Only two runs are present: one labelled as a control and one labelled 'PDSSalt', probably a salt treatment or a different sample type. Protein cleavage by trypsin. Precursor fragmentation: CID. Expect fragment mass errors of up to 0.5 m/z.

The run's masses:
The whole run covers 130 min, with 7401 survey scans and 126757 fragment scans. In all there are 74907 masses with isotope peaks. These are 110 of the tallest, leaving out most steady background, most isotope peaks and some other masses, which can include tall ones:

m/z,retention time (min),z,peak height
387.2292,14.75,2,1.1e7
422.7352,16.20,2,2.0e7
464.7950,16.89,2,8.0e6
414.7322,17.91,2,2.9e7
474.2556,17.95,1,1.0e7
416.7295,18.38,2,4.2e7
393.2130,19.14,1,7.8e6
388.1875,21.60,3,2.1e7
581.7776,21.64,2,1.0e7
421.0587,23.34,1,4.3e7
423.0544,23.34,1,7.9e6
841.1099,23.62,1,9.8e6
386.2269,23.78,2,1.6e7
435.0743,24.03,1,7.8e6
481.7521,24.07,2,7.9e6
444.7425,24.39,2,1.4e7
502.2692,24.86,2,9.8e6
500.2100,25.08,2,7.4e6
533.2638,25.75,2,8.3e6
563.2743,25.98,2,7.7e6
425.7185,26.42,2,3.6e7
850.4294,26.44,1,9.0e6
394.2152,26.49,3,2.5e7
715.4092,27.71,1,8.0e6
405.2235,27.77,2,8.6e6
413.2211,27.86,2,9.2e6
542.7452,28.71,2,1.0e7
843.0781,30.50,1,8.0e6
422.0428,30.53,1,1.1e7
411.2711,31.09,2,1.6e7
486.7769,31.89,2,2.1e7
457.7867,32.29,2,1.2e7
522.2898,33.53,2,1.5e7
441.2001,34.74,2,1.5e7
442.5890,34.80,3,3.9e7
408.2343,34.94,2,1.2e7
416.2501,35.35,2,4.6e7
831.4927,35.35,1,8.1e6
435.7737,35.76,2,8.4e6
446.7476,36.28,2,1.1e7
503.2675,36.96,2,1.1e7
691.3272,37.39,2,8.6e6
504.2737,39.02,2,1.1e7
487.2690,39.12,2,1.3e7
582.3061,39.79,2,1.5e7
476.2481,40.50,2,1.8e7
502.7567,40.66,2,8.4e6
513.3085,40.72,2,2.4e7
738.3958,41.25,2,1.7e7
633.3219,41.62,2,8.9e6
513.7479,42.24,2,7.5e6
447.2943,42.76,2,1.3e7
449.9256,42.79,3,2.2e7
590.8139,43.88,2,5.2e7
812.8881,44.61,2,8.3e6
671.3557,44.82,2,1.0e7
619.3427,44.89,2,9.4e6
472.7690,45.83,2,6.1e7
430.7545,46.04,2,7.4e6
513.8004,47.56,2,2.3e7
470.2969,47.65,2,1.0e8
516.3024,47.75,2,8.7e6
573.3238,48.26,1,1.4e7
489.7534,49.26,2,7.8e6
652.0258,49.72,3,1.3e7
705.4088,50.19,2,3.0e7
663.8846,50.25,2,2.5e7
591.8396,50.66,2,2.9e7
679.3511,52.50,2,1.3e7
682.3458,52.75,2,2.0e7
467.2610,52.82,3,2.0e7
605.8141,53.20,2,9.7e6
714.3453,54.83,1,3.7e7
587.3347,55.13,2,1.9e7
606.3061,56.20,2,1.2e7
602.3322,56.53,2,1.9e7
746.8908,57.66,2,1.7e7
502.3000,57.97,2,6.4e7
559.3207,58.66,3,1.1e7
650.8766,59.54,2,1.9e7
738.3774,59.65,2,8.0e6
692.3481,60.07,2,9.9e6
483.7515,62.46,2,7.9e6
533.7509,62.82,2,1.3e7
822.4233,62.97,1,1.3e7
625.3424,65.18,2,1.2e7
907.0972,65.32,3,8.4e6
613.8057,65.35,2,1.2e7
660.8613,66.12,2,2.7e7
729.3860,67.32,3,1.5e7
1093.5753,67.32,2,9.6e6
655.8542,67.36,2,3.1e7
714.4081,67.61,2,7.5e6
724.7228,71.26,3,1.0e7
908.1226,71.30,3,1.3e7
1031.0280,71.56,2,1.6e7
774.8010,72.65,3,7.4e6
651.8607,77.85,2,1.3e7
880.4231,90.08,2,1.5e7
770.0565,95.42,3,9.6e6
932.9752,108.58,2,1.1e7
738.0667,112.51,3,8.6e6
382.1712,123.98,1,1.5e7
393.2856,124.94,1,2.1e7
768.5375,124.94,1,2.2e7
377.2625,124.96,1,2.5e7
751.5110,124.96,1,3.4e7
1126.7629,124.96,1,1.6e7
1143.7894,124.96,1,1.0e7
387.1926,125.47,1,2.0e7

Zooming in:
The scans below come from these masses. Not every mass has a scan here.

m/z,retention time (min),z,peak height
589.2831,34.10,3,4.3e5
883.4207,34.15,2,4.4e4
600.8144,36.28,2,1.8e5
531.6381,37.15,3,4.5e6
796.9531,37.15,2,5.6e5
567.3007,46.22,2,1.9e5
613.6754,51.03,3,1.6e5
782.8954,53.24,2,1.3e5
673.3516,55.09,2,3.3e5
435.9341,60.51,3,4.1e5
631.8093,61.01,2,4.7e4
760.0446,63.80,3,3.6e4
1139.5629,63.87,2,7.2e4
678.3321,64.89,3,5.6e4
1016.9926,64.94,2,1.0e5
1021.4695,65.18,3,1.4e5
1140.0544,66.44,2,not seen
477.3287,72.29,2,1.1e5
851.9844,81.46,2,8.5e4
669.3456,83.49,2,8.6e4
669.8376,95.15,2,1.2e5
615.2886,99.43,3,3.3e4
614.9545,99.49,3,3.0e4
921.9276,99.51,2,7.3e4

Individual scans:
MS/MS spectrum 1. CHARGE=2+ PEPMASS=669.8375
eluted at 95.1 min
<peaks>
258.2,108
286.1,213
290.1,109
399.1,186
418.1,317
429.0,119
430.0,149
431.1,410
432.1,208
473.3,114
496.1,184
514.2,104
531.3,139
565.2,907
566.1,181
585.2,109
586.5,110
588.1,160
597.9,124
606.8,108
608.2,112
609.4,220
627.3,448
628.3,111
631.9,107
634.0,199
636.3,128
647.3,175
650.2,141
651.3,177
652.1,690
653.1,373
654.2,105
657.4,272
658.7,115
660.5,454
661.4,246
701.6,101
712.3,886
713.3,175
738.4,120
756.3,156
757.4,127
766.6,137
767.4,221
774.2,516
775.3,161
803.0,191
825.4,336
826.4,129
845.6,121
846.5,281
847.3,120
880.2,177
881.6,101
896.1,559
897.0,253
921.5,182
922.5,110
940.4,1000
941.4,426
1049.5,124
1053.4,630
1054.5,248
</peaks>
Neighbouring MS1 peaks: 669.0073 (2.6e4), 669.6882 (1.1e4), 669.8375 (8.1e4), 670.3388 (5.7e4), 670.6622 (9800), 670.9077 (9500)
Peak identities: y7+ (940.4), y4+ (565.2), y5+ (712.3), y8+ (1053.4), b7+ (774.2), precursor-H2O++ (660.5), b6+ (627.3), y7+ isotope (941.4), y6+ (825.4), y3+ (418.1), y8+ isotope (1054.5), b3+ (286.1), b4+ (399.1), b5-H2O+ (496.1), b8+ (921.5), y4+ isotope (566.1), y5+ isotope (713.3), b7+ isotope (775.3), b7-H2O+ (756.3), y6+ isotope (826.4), b9+ (1049.5), b6+ isotope (628.3), b8+ isotope (922.5), y2+ (290.1), a3+ (258.2), b5+ (514.2)
Candidate peptides:
* N[Deamidated]GIIDLFFQDR (prob. 0.98)

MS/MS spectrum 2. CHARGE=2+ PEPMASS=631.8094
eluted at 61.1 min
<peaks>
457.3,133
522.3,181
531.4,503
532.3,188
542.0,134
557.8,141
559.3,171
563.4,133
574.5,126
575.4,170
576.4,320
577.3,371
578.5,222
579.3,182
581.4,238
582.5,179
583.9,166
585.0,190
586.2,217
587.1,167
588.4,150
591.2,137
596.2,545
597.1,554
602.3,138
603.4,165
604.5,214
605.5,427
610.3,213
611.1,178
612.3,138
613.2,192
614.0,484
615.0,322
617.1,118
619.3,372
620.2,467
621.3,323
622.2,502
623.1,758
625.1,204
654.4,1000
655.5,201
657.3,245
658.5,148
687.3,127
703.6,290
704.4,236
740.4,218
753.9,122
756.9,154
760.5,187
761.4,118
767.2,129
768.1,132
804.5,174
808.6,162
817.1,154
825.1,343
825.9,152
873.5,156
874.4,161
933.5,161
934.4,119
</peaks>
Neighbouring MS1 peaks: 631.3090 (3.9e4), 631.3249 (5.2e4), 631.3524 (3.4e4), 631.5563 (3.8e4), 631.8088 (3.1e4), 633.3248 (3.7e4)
Peak identities: precursor-NH3++ (623.1), y8++ (531.4), precursor-H2O++ (622.2), y5+ (657.3), y4+ (586.2), y6+ (804.5), y7+ (933.5), y3+ (457.3)
Candidate peptides:
* SLQEFAEFYK picked at isotope +1 (prob. 0.99)

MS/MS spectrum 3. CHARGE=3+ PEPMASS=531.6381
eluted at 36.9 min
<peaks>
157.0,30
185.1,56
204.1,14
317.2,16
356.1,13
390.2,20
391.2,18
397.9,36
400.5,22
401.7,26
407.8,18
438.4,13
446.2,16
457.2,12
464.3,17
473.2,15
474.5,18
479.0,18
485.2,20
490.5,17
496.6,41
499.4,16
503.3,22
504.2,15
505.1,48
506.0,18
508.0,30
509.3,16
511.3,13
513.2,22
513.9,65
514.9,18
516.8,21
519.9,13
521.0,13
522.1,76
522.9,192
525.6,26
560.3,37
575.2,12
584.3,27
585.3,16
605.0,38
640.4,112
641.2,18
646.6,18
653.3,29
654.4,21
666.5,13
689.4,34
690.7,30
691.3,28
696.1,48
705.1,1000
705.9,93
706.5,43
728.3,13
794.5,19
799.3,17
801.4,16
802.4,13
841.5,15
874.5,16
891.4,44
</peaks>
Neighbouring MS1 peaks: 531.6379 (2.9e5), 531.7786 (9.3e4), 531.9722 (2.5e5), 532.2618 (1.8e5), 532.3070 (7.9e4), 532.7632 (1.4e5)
Peak identities: y13++ (705.1), y12++ (640.4), b2+ (185.1), y11++ (605.0), a2+ (157.0), b7-H2O+ (653.3), y5+ (584.3)
Candidate peptides:
* AIEANDGKPLPLVQK (prob. 0.99)

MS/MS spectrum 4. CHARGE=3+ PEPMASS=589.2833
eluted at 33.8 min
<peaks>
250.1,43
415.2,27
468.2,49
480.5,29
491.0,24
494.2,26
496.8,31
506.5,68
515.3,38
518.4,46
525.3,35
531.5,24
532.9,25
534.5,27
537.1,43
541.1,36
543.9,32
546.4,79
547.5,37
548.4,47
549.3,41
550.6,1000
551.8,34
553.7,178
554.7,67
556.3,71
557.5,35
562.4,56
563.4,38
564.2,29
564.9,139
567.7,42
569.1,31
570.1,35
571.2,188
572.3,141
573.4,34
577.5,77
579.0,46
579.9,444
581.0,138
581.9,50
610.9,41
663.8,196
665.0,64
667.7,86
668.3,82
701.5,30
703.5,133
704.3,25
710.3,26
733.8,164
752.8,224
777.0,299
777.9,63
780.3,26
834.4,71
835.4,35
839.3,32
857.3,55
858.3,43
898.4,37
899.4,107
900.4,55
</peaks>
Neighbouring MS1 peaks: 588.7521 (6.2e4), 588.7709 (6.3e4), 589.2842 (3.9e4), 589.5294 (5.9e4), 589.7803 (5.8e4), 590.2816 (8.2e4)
Peak identities: y17-H2O+++ or y17-NH3+++ (550.6), y6+ (579.9), y16++ (777.0), b16++ (752.8), y6+ isotope (581.0), y15++ (703.5), y14++ (667.7)
Candidate peptides:
* VNFANERPSGGGGGGFSR (prob. 0.99)

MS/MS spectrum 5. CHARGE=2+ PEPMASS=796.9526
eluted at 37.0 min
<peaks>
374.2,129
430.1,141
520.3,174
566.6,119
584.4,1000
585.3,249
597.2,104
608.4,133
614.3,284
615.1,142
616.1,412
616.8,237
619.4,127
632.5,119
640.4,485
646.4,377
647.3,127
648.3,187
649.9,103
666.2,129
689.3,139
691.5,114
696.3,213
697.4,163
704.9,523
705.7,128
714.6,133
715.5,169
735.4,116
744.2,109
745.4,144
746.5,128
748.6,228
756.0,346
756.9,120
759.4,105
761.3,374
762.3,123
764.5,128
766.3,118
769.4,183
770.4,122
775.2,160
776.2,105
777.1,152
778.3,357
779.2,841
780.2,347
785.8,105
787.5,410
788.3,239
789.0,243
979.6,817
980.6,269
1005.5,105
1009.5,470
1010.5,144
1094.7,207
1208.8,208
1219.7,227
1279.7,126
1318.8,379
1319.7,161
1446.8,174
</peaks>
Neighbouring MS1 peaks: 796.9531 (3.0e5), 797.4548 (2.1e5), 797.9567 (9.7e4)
Same neutral mass as scan 3, at another charge and at about the same time. Shared peaks include that scan's y5+, y12++ and y13++.
Peak identities: y5+ (584.4), y9+ (979.6), y13++ (704.9), y12++ (640.4), b10+ (1009.5), precursor-H2O++ (787.5), b13+ (1318.8), b6+ (614.3), y9+ isotope (980.6), y5+ isotope (585.3), b12+ (1219.7), y11+ (1208.8), y10+ (1094.7), b14+ (1446.8), b13+ isotope (1319.7), b10+ isotope (1010.5), b6+ isotope (615.1), y3+ (374.2), y12+ (1279.7), b6-NH3+ (597.2)
Candidate peptides:
* AIEANDGKPLPLVQK (prob. 0.99)

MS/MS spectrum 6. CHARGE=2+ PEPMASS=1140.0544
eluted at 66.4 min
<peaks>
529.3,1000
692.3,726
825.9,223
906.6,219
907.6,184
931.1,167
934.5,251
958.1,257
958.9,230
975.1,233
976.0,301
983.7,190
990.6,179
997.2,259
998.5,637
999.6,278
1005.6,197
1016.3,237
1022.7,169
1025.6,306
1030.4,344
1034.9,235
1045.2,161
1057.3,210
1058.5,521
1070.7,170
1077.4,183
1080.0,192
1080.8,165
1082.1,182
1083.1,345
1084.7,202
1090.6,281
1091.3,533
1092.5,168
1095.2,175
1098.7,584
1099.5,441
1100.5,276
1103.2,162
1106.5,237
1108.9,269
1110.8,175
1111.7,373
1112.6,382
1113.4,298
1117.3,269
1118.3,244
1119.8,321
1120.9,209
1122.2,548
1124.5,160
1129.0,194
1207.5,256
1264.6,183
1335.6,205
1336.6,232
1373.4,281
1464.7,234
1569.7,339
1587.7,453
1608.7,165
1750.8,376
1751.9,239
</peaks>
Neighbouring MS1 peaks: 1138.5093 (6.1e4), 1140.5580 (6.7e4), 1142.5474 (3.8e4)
Peak identities: y5+ (529.3), y6+ (692.3), b16+ (1587.7), b17+ (1750.8), b16-H2O+ (1569.7), y21++ (1090.6), y11+ (1207.5), b17+ isotope (1751.9), y14+ (1464.7), y13+ (1335.6), y12+ (1264.6), y19++ (990.6), y10+ (1092.5)
Candidate peptides:
* VEASSIDLEAGN[Deamidated]GETLYPGISR (prob. 0.98)

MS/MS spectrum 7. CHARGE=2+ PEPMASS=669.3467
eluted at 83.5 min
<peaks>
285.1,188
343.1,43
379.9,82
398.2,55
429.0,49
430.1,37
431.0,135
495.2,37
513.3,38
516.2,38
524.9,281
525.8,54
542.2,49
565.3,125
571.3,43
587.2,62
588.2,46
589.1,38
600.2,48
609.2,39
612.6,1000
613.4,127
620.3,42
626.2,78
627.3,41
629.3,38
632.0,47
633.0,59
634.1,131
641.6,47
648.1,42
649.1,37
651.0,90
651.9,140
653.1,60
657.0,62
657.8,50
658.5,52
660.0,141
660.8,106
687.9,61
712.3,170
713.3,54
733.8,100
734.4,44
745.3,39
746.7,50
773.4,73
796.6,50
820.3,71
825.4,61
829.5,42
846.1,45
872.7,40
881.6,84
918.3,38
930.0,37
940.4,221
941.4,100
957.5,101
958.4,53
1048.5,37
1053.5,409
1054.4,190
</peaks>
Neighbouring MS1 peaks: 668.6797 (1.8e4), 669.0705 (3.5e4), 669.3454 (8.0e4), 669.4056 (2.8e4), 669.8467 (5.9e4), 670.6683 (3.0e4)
Relative to scan 1, this peptide measures about 0.98 Da lighter. The peaks in common include scan 1's y4+, y5+, y6+, y7+ and y8+.
Peak identities: y10++ (612.6), y8+ (1053.5), y7+ (940.4), y8+ isotope (1054.4), b3+ (285.1), y5+ (712.3), y4+ (565.3), y7+ isotope (941.4), b6+ (626.2), b7+ (773.4), y6+ (825.4), b4+ (398.2), y5+ isotope (713.3), b6+ isotope (627.3), b6-NH3+ (609.2), b5+ (513.3), b9+ (1048.5), b5-H2O+ (495.2)
Candidate peptides:
* NGIIDLFFQDR (prob. 0.99)

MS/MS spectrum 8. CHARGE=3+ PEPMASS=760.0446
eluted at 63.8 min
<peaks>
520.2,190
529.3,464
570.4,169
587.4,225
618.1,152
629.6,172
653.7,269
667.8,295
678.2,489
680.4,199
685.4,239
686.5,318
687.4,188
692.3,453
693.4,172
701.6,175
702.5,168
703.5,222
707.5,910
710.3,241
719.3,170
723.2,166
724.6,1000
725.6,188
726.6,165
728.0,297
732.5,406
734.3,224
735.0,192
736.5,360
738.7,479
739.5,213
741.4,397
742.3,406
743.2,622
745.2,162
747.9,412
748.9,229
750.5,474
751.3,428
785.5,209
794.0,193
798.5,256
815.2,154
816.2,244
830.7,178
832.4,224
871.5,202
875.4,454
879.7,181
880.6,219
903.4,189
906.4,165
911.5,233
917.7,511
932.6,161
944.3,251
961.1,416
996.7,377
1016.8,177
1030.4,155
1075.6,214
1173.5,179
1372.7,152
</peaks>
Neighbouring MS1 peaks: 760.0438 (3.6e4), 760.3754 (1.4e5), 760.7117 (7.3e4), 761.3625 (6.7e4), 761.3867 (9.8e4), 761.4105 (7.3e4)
Peak identities: y5+ (529.3), b17++ (875.4), y6+ (692.3), y14++ (732.5), y13++ (667.8), b9+ (944.3), b6+ (587.4), y10-NH3+ (1075.6), b16++ (794.0), y17++ (903.4), y6+ isotope (693.4), y8+ (906.4), b8+ (815.2), b14+ (1372.7)
Candidate peptides:
* VEASSIDLEAGNGETLYPGISR (prob. 0.90)

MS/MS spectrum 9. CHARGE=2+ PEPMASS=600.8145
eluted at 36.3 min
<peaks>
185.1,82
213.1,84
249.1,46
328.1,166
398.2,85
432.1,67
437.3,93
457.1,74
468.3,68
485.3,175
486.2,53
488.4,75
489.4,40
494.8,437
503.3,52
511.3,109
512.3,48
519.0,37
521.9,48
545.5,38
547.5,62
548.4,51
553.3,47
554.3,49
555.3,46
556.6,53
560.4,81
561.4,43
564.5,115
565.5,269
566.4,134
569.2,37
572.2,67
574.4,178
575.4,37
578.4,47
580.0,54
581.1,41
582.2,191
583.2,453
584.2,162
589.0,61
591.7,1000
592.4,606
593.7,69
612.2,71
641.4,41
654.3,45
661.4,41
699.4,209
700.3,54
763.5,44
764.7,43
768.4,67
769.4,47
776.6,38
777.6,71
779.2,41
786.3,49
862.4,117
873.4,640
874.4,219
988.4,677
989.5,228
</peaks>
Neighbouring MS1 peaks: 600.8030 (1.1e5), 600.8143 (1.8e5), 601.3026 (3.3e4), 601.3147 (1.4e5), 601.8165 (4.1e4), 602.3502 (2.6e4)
Peak identities: precursor-H2O++ (591.7), y10+ (988.4), y9+ (873.4), y10++ (494.8), y10+ isotope (989.5), y9+ isotope (874.4), y5-H2O+ (485.3), b3+ (328.1), y9++ (437.3), b2+ (213.1), a2+ (185.1), y6+ (560.4), y4+ (432.1), y5+ (503.3), b8+ (769.4), y7+ (661.4), b6+ (641.4)
Candidate peptides:
* IVDPDTGASLGR (prob. 0.99)

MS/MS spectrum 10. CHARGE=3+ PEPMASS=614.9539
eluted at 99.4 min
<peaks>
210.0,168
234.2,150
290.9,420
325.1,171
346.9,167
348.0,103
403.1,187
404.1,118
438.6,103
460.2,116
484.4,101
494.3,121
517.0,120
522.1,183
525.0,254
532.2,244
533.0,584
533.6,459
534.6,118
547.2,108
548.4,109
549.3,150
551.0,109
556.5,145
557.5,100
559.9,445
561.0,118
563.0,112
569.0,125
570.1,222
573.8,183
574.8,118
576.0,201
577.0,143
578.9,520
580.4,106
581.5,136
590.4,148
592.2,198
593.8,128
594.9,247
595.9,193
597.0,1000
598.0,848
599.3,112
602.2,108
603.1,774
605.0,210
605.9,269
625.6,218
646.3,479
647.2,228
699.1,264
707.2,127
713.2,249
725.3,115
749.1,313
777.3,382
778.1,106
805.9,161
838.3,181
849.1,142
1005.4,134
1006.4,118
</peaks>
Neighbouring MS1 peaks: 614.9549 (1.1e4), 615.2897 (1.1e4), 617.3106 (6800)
Peak identities: y6+ (646.3), b9++ (533.6), y10++ (559.9), y7+ (777.3), b13++ (749.1), y12++ (699.1), b12++ (713.2), y6+ isotope (647.2), y11++ (625.6), b7+ (838.3), y2+ (234.2), y9+ (1005.4), b6-H2O+ (707.2), b6+ (725.3), b10++ (599.3), y7+ isotope (778.1), b8++ (484.4)
Candidate peptides:
* EDSDFMIEVMDIALSK (prob. 0.99)

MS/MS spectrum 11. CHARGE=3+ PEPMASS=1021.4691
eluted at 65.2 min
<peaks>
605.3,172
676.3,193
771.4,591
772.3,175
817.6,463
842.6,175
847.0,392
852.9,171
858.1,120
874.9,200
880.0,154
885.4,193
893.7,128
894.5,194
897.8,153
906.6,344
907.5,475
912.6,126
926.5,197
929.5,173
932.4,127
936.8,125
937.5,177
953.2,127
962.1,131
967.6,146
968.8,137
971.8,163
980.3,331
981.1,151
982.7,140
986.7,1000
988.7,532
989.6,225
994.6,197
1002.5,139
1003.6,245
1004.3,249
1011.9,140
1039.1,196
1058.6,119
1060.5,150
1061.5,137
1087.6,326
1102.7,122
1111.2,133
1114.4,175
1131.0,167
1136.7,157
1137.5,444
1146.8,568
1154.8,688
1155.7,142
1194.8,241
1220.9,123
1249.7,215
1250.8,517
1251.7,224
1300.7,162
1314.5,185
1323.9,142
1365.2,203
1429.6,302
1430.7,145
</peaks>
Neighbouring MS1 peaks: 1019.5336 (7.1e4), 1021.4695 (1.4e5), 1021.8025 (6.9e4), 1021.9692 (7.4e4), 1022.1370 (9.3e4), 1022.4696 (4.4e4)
Peak identities: y6+ (771.4), b21++ (1146.8), b17++ (988.7), y15++ (817.6), b21-H2O++ (1137.5), y10+ (1087.6), b12+ (1429.6), y22++ (1194.8), y25++ (1365.2), y16++ (874.9), b18++ (1039.1), b11+ (1314.5), y6+ isotope (772.3), y7+ (842.6), y8+ (929.5), y24++ (1300.7), b12+ isotope (1430.7), b24++ (1323.9), b20++ (1111.2), y18++ (953.2), b19-H2O++ (1058.6)
Candidate peptides:
* FWEVIC[Carbamidomethyl]GEHGVDPTGQYTGSAPEQLER (prob. 0.99)

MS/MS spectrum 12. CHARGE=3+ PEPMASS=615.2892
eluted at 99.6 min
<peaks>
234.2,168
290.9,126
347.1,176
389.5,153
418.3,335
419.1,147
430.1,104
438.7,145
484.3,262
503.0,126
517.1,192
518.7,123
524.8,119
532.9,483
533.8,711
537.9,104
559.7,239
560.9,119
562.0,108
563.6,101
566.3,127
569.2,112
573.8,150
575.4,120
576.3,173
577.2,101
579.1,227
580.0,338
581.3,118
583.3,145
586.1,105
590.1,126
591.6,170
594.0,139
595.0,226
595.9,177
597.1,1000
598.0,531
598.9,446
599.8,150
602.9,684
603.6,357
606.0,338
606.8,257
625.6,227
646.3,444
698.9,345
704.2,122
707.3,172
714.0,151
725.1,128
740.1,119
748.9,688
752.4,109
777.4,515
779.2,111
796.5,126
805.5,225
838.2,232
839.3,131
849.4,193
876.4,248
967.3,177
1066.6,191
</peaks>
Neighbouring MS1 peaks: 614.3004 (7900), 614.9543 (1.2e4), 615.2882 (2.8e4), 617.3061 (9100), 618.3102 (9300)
Peak identities: b9++ (533.8), b13++ (748.9), y7+ (777.4), y6+ (646.3), y12++ (698.9), y4+ (418.3), b8++ (484.3), y8+ (876.4), y10++ (559.7), y11++ (625.6), b14++ (805.5), b8+ (967.3), y3+ (347.1), y2+ (234.2), y8++ (438.7), b6+ (725.1), b14-H2O++ (796.5), b12-H2O++ (704.2), b9-H2O++ (524.8)
Candidate peptides:
* EDSDFMIEVMDIALSK picked at isotope +1 (prob. 0.99)

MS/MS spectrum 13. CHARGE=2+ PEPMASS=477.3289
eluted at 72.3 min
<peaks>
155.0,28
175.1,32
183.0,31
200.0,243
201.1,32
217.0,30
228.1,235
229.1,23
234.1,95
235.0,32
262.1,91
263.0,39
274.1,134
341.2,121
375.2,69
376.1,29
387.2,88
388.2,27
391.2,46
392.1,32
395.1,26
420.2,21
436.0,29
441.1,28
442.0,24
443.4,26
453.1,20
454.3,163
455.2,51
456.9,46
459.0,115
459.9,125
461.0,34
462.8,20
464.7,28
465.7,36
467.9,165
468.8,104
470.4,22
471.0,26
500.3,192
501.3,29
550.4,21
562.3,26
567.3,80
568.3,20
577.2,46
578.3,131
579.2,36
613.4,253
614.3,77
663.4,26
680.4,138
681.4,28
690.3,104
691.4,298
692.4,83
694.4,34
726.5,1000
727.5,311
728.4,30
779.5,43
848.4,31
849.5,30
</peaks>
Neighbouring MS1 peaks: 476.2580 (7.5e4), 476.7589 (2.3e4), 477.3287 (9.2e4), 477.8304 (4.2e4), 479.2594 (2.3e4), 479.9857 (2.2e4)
Peak identities: y6+ (726.5), y6+ isotope (727.5), y5+ (613.4), a2+ (200.0), b2+ (228.1), y4+ (500.3), b4+ (454.3), b6+ (680.4), y2+ (274.1), b3+ (341.2), y3+ (387.2), b5+ (567.3), y5+ isotope (614.3), b4+ isotope (455.2), b7+ (779.5), y1+ (175.1), y4+ isotope (501.3), b6+ isotope (681.4), y3+ isotope (388.2), b6-NH3+ (663.4), y7++ (420.2), b5-NH3+ (550.4), b5+ isotope (568.3)
Candidate peptides:
* NILLLLVR (prob. 0.99)

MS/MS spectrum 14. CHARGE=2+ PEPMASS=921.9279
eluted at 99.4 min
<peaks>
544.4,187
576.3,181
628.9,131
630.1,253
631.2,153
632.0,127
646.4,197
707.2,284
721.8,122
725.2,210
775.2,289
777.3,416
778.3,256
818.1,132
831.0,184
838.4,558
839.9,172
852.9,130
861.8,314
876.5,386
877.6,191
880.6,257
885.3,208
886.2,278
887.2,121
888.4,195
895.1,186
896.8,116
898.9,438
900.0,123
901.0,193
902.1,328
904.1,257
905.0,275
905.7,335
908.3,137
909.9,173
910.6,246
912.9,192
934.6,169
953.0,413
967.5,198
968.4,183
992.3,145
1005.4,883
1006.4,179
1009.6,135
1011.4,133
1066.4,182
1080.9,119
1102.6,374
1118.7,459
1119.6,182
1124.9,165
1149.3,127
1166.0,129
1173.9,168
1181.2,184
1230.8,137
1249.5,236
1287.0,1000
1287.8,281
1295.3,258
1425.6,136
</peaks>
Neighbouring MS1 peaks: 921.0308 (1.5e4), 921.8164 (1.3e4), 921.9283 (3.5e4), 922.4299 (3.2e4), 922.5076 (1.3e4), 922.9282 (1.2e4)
The same neutral mass as scan 10, in a different charge state and at about the same time. Shared peaks include that scan's b6+, b7+, y6+, y7+ and y9+.
Peak identities: y9+ (1005.4), b7+ (838.4), y10+ (1118.7), y7+ (777.3), y8+ (876.5), b6-H2O+ (707.2), y7+ isotope (778.3), y11+ (1249.5), b6+ (725.2), b8+ (967.5), y6+ (646.4), precursor-H2O++ (912.9), y8+ isotope (877.6), b9+ (1066.4), y10+ isotope (1119.6), b5-H2O+ (576.3), y9+ isotope (1006.4), b12+ (1425.6)
Candidate peptides:
* EDSDFMIEVMDIALSK (prob. 0.90)

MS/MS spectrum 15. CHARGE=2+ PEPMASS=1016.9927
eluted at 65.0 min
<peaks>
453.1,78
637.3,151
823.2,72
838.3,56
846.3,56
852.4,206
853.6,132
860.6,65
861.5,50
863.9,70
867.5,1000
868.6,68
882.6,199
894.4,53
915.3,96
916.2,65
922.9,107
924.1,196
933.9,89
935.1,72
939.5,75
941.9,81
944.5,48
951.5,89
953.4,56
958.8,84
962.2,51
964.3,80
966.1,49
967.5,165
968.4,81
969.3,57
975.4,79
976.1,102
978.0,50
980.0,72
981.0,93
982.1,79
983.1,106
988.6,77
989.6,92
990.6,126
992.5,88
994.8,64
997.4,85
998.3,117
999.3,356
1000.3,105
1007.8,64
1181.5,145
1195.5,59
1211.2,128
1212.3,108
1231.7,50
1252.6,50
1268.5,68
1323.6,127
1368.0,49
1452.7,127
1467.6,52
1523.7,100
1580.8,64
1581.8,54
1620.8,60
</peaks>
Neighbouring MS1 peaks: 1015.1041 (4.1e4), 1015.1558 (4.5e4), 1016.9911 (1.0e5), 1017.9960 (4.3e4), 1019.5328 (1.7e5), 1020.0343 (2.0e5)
Peak identities: y15++ (867.5), y7+ (852.4), y16++ (924.1), y5+ (637.3), b11+ (1181.5), y11+ (1323.6), y12+ (1452.7), y13+ (1523.7), y8+ (951.5), y3+ (453.1), b12+ (1268.5), b15+ (1580.8), y10+ (1195.5), b9+ (953.4), b8+ (838.3), b15+ isotope (1581.8), b14+ (1467.6)
Candidate peptides:
* ADIPLAEQDEVSQALYDR (prob. 0.99)

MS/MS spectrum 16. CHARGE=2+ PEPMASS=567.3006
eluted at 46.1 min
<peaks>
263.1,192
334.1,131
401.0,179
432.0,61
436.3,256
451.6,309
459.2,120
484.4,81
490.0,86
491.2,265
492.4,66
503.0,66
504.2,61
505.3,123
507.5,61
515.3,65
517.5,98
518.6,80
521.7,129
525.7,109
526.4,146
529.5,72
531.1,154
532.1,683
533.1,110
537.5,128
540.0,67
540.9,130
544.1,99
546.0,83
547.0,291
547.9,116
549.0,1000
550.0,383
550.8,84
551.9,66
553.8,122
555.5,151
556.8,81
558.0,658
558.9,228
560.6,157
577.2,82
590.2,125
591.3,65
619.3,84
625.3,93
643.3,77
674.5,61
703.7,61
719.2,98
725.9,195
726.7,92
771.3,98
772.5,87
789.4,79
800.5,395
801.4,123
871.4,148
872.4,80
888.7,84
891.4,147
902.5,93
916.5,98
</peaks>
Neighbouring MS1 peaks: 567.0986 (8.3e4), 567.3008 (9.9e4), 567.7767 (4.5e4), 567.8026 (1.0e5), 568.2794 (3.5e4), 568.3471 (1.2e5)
Peak identities: precursor-H2O++ (558.0), y8+ (800.5), y5+ (491.2), y9++ (436.3), b2+ (263.1), y8++ (401.0), y9+ (871.4), b3+ (334.1), y6+ (590.2), b5+ (544.1), b6-H2O+ (625.3), b6+ (643.3), y6+ isotope (591.3)
Candidate peptides:
* FDAPLVSAASR (prob. 0.99)

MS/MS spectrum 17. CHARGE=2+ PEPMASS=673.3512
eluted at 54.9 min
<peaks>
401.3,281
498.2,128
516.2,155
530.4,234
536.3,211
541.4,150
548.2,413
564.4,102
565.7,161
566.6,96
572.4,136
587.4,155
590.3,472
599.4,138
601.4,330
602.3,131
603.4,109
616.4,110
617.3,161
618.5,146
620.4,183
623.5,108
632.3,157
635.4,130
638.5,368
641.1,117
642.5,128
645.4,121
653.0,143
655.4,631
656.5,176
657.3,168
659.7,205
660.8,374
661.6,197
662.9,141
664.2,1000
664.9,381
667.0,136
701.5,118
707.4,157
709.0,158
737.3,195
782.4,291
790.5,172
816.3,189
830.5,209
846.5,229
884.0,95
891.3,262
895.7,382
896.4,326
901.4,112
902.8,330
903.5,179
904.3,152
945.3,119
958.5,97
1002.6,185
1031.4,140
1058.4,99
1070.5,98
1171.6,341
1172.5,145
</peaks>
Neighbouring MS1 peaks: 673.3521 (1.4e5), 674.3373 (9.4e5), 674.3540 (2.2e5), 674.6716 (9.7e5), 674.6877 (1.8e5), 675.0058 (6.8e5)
Peak identities: precursor-H2O++ (664.2), b11+ (1171.6), y5+ (601.4), y3+ (401.3), y4+ (530.4), y7+ (830.5), b8+ (816.3), y9+ (1002.6), b6+ (617.3), b5+ (516.2), b11+ isotope (1172.5), y5+ isotope (602.3), b5-H2O+ (498.2), b9+ (945.3), y8+ (901.4)
Candidate peptides:
* [Acetyl]-TAETATQAELLR (prob. 0.99)

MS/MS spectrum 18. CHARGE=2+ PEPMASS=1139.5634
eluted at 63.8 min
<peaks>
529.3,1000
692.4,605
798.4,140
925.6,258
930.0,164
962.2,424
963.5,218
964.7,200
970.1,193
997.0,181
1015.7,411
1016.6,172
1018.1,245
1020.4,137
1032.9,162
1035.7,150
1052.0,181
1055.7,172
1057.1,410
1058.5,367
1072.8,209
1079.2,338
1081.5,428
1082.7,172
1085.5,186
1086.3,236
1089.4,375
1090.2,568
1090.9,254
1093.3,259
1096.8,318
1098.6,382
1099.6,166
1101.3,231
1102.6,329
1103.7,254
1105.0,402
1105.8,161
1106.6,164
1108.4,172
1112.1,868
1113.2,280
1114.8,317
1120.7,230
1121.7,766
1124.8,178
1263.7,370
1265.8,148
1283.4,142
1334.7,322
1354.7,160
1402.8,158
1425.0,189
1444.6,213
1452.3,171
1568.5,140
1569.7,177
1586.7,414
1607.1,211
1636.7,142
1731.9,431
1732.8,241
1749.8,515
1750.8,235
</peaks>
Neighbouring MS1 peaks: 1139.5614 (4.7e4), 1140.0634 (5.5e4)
Compared with scan 6, the neutral mass is about 0.98 Da lighter. The peaks in common include scan 6's y5+, y6+ and y21++.
Peak identities: y5+ (529.3), y6+ (692.4), y21++ (1090.2), b17+ (1749.8), b16+ (1586.7), b10+ (1015.7), y12+ (1263.7), y13+ (1334.7), b17+ isotope (1750.8), b16-NH3+ (1569.7), b10+ isotope (1016.6), b8-NH3+ (798.4)
Candidate peptides:
* VEASSIDLEAGNGETLYPGISR (prob. 0.90)

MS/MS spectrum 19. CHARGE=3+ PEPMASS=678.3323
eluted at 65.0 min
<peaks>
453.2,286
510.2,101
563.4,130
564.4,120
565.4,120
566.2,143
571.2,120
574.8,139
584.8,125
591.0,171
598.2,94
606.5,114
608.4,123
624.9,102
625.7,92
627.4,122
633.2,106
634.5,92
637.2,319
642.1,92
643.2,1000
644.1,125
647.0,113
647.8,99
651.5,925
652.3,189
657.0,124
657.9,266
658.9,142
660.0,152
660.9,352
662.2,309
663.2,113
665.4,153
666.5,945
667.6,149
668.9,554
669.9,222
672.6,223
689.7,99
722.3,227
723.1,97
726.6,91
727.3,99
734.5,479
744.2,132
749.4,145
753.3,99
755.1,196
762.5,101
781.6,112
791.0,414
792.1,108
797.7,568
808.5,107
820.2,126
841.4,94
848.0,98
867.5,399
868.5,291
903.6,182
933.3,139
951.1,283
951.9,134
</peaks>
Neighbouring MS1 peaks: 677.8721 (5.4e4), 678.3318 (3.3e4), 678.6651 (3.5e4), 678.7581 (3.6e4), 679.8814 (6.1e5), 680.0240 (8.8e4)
Same neutral mass as scan 15, in a different charge state and at about the same time. Shared peaks include that scan's y3+, y5+ and y15++.
Peak identities: b14++ (734.5), b15++ (791.0), y15++ (867.5), y5+ (637.2), y11++ (662.2), y3+ (453.2), y4+ (566.2), b5+ (510.2), y13++ (762.5), y10++ (598.2)
Candidate peptides:
* ADIPLAEQDEVSQALYDR (prob. 0.99)

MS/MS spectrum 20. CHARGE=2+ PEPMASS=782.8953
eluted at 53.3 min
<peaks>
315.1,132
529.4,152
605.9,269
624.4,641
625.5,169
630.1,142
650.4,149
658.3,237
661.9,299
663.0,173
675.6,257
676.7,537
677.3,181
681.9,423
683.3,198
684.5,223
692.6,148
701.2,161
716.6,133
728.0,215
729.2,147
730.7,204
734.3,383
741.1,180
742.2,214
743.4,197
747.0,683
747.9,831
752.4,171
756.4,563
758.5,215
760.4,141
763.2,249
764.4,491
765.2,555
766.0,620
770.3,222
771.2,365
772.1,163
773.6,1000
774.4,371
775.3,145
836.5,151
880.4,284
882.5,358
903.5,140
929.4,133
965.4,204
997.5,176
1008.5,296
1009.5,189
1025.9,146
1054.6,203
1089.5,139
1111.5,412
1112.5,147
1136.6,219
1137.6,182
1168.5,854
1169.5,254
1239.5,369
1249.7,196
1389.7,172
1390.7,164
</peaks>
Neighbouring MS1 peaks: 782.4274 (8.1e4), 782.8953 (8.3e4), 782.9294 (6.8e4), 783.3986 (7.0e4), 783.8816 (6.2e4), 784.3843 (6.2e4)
Peak identities: precursor-H2O++ (773.6), y12+ (1168.5), y14++ (676.7), y11+ (1111.5), y13+ (1239.5), y8+ (882.5), y12+ isotope (1169.5), y10+ (1054.6), b8+ (683.3), y9+ (997.5), y5-H2O+ (529.4), y11+ isotope (1112.5), b12+ (1089.5)
Candidate peptides:
* VLLAGGGDGDYADTLK (prob. 0.99)

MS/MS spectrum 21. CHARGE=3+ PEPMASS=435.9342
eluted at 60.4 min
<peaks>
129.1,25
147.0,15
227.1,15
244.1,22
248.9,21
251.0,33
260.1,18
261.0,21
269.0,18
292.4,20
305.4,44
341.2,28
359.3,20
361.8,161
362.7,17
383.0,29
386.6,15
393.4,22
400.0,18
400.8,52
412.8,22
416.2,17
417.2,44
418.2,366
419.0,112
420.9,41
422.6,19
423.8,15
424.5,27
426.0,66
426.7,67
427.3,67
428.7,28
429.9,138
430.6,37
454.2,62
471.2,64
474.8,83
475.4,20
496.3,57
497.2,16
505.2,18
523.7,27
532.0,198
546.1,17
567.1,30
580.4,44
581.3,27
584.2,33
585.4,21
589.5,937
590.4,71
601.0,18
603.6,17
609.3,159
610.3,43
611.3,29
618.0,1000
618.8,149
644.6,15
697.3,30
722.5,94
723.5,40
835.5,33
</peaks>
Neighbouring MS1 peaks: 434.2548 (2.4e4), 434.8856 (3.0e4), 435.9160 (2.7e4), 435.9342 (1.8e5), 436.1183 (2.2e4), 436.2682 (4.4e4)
Peak identities: y11++ (618.0), y10++ (589.5), y7++ (418.2), y9++ (532.0), y6++ (361.8), y5+ (609.3), precursor-H2O+++ (429.9), y6+ (722.5), y8++ or b9++ (474.8), b5+ (471.2), b5-NH3+ (454.2), y4+ (496.3), y5+ isotope (610.3), y6+ isotope (723.5), y7+ (835.5), b6+ (584.2), b7+ (697.3), b3+ (244.1), y4+ isotope (497.2)
Candidate peptides:
* AGDNLLLLHVLK (prob. 0.99)

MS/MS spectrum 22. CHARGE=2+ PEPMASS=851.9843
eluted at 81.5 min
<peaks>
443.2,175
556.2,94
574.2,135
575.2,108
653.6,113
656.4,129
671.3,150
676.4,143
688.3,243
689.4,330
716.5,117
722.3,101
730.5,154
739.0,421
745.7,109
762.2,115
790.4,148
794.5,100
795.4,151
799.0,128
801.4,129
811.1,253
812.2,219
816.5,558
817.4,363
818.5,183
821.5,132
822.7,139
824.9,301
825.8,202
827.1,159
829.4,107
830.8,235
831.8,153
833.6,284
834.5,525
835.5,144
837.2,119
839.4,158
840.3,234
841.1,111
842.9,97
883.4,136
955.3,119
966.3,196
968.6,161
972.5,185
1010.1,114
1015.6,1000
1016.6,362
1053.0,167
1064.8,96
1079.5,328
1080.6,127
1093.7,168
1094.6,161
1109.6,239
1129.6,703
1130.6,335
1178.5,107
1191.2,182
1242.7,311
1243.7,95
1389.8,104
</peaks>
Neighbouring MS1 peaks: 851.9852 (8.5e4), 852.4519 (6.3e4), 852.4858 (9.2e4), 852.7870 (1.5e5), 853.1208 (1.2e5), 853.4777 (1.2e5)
Peak identities: y9+ (1015.6), y10+ (1129.6), y9+ isotope (1016.6), y10+ isotope (1130.6), y11+ (1242.7), b6+ (688.3), b4-H2O+ (443.2), b6-NH3+ (671.3), y6+ (676.4), b5+ (574.2), y12+ (1389.8), precursor-H2O++ (842.9), y11+ isotope (1243.7), b5-H2O+ (556.2)
Candidate peptides:
* ELAFLNPELTITLTK (prob. 0.99)

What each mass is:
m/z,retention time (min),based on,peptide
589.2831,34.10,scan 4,VNFANERPSGGGGGGFSR
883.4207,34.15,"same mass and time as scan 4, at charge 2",VNFANERPSGGGGGGFSR
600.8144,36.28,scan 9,IVDPDTGASLGR
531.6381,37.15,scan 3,AIEANDGKPLPLVQK
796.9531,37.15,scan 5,AIEANDGKPLPLVQK
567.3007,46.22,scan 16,FDAPLVSAASR
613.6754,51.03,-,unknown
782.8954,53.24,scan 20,VLLAGGGDGDYADTLK
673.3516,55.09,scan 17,[Acetyl]-TAETATQAELLR
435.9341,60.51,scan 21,AGDNLLLLHVLK
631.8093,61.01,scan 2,SLQEFAEFYK picked at isotope +1
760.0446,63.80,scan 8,VEASSIDLEAGNGETLYPGISR
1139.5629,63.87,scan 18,VEASSIDLEAGNGETLYPGISR
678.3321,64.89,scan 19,ADIPLAEQDEVSQALYDR
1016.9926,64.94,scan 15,ADIPLAEQDEVSQALYDR
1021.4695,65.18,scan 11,FWEVIC[Carbamidomethyl]GEHGVDPTGQYTGSAPEQLER
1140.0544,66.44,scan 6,VEASSIDLEAGN[Deamidated]GETLYPGISR
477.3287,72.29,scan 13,NILLLLVR
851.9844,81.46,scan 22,ELAFLNPELTITLTK
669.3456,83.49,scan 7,NGIIDLFFQDR
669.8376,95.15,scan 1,N[Deamidated]GIIDLFFQDR
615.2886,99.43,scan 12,EDSDFMIEVMDIALSK picked at isotope +1
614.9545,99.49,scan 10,EDSDFMIEVMDIALSK
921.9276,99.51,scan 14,EDSDFMIEVMDIALSK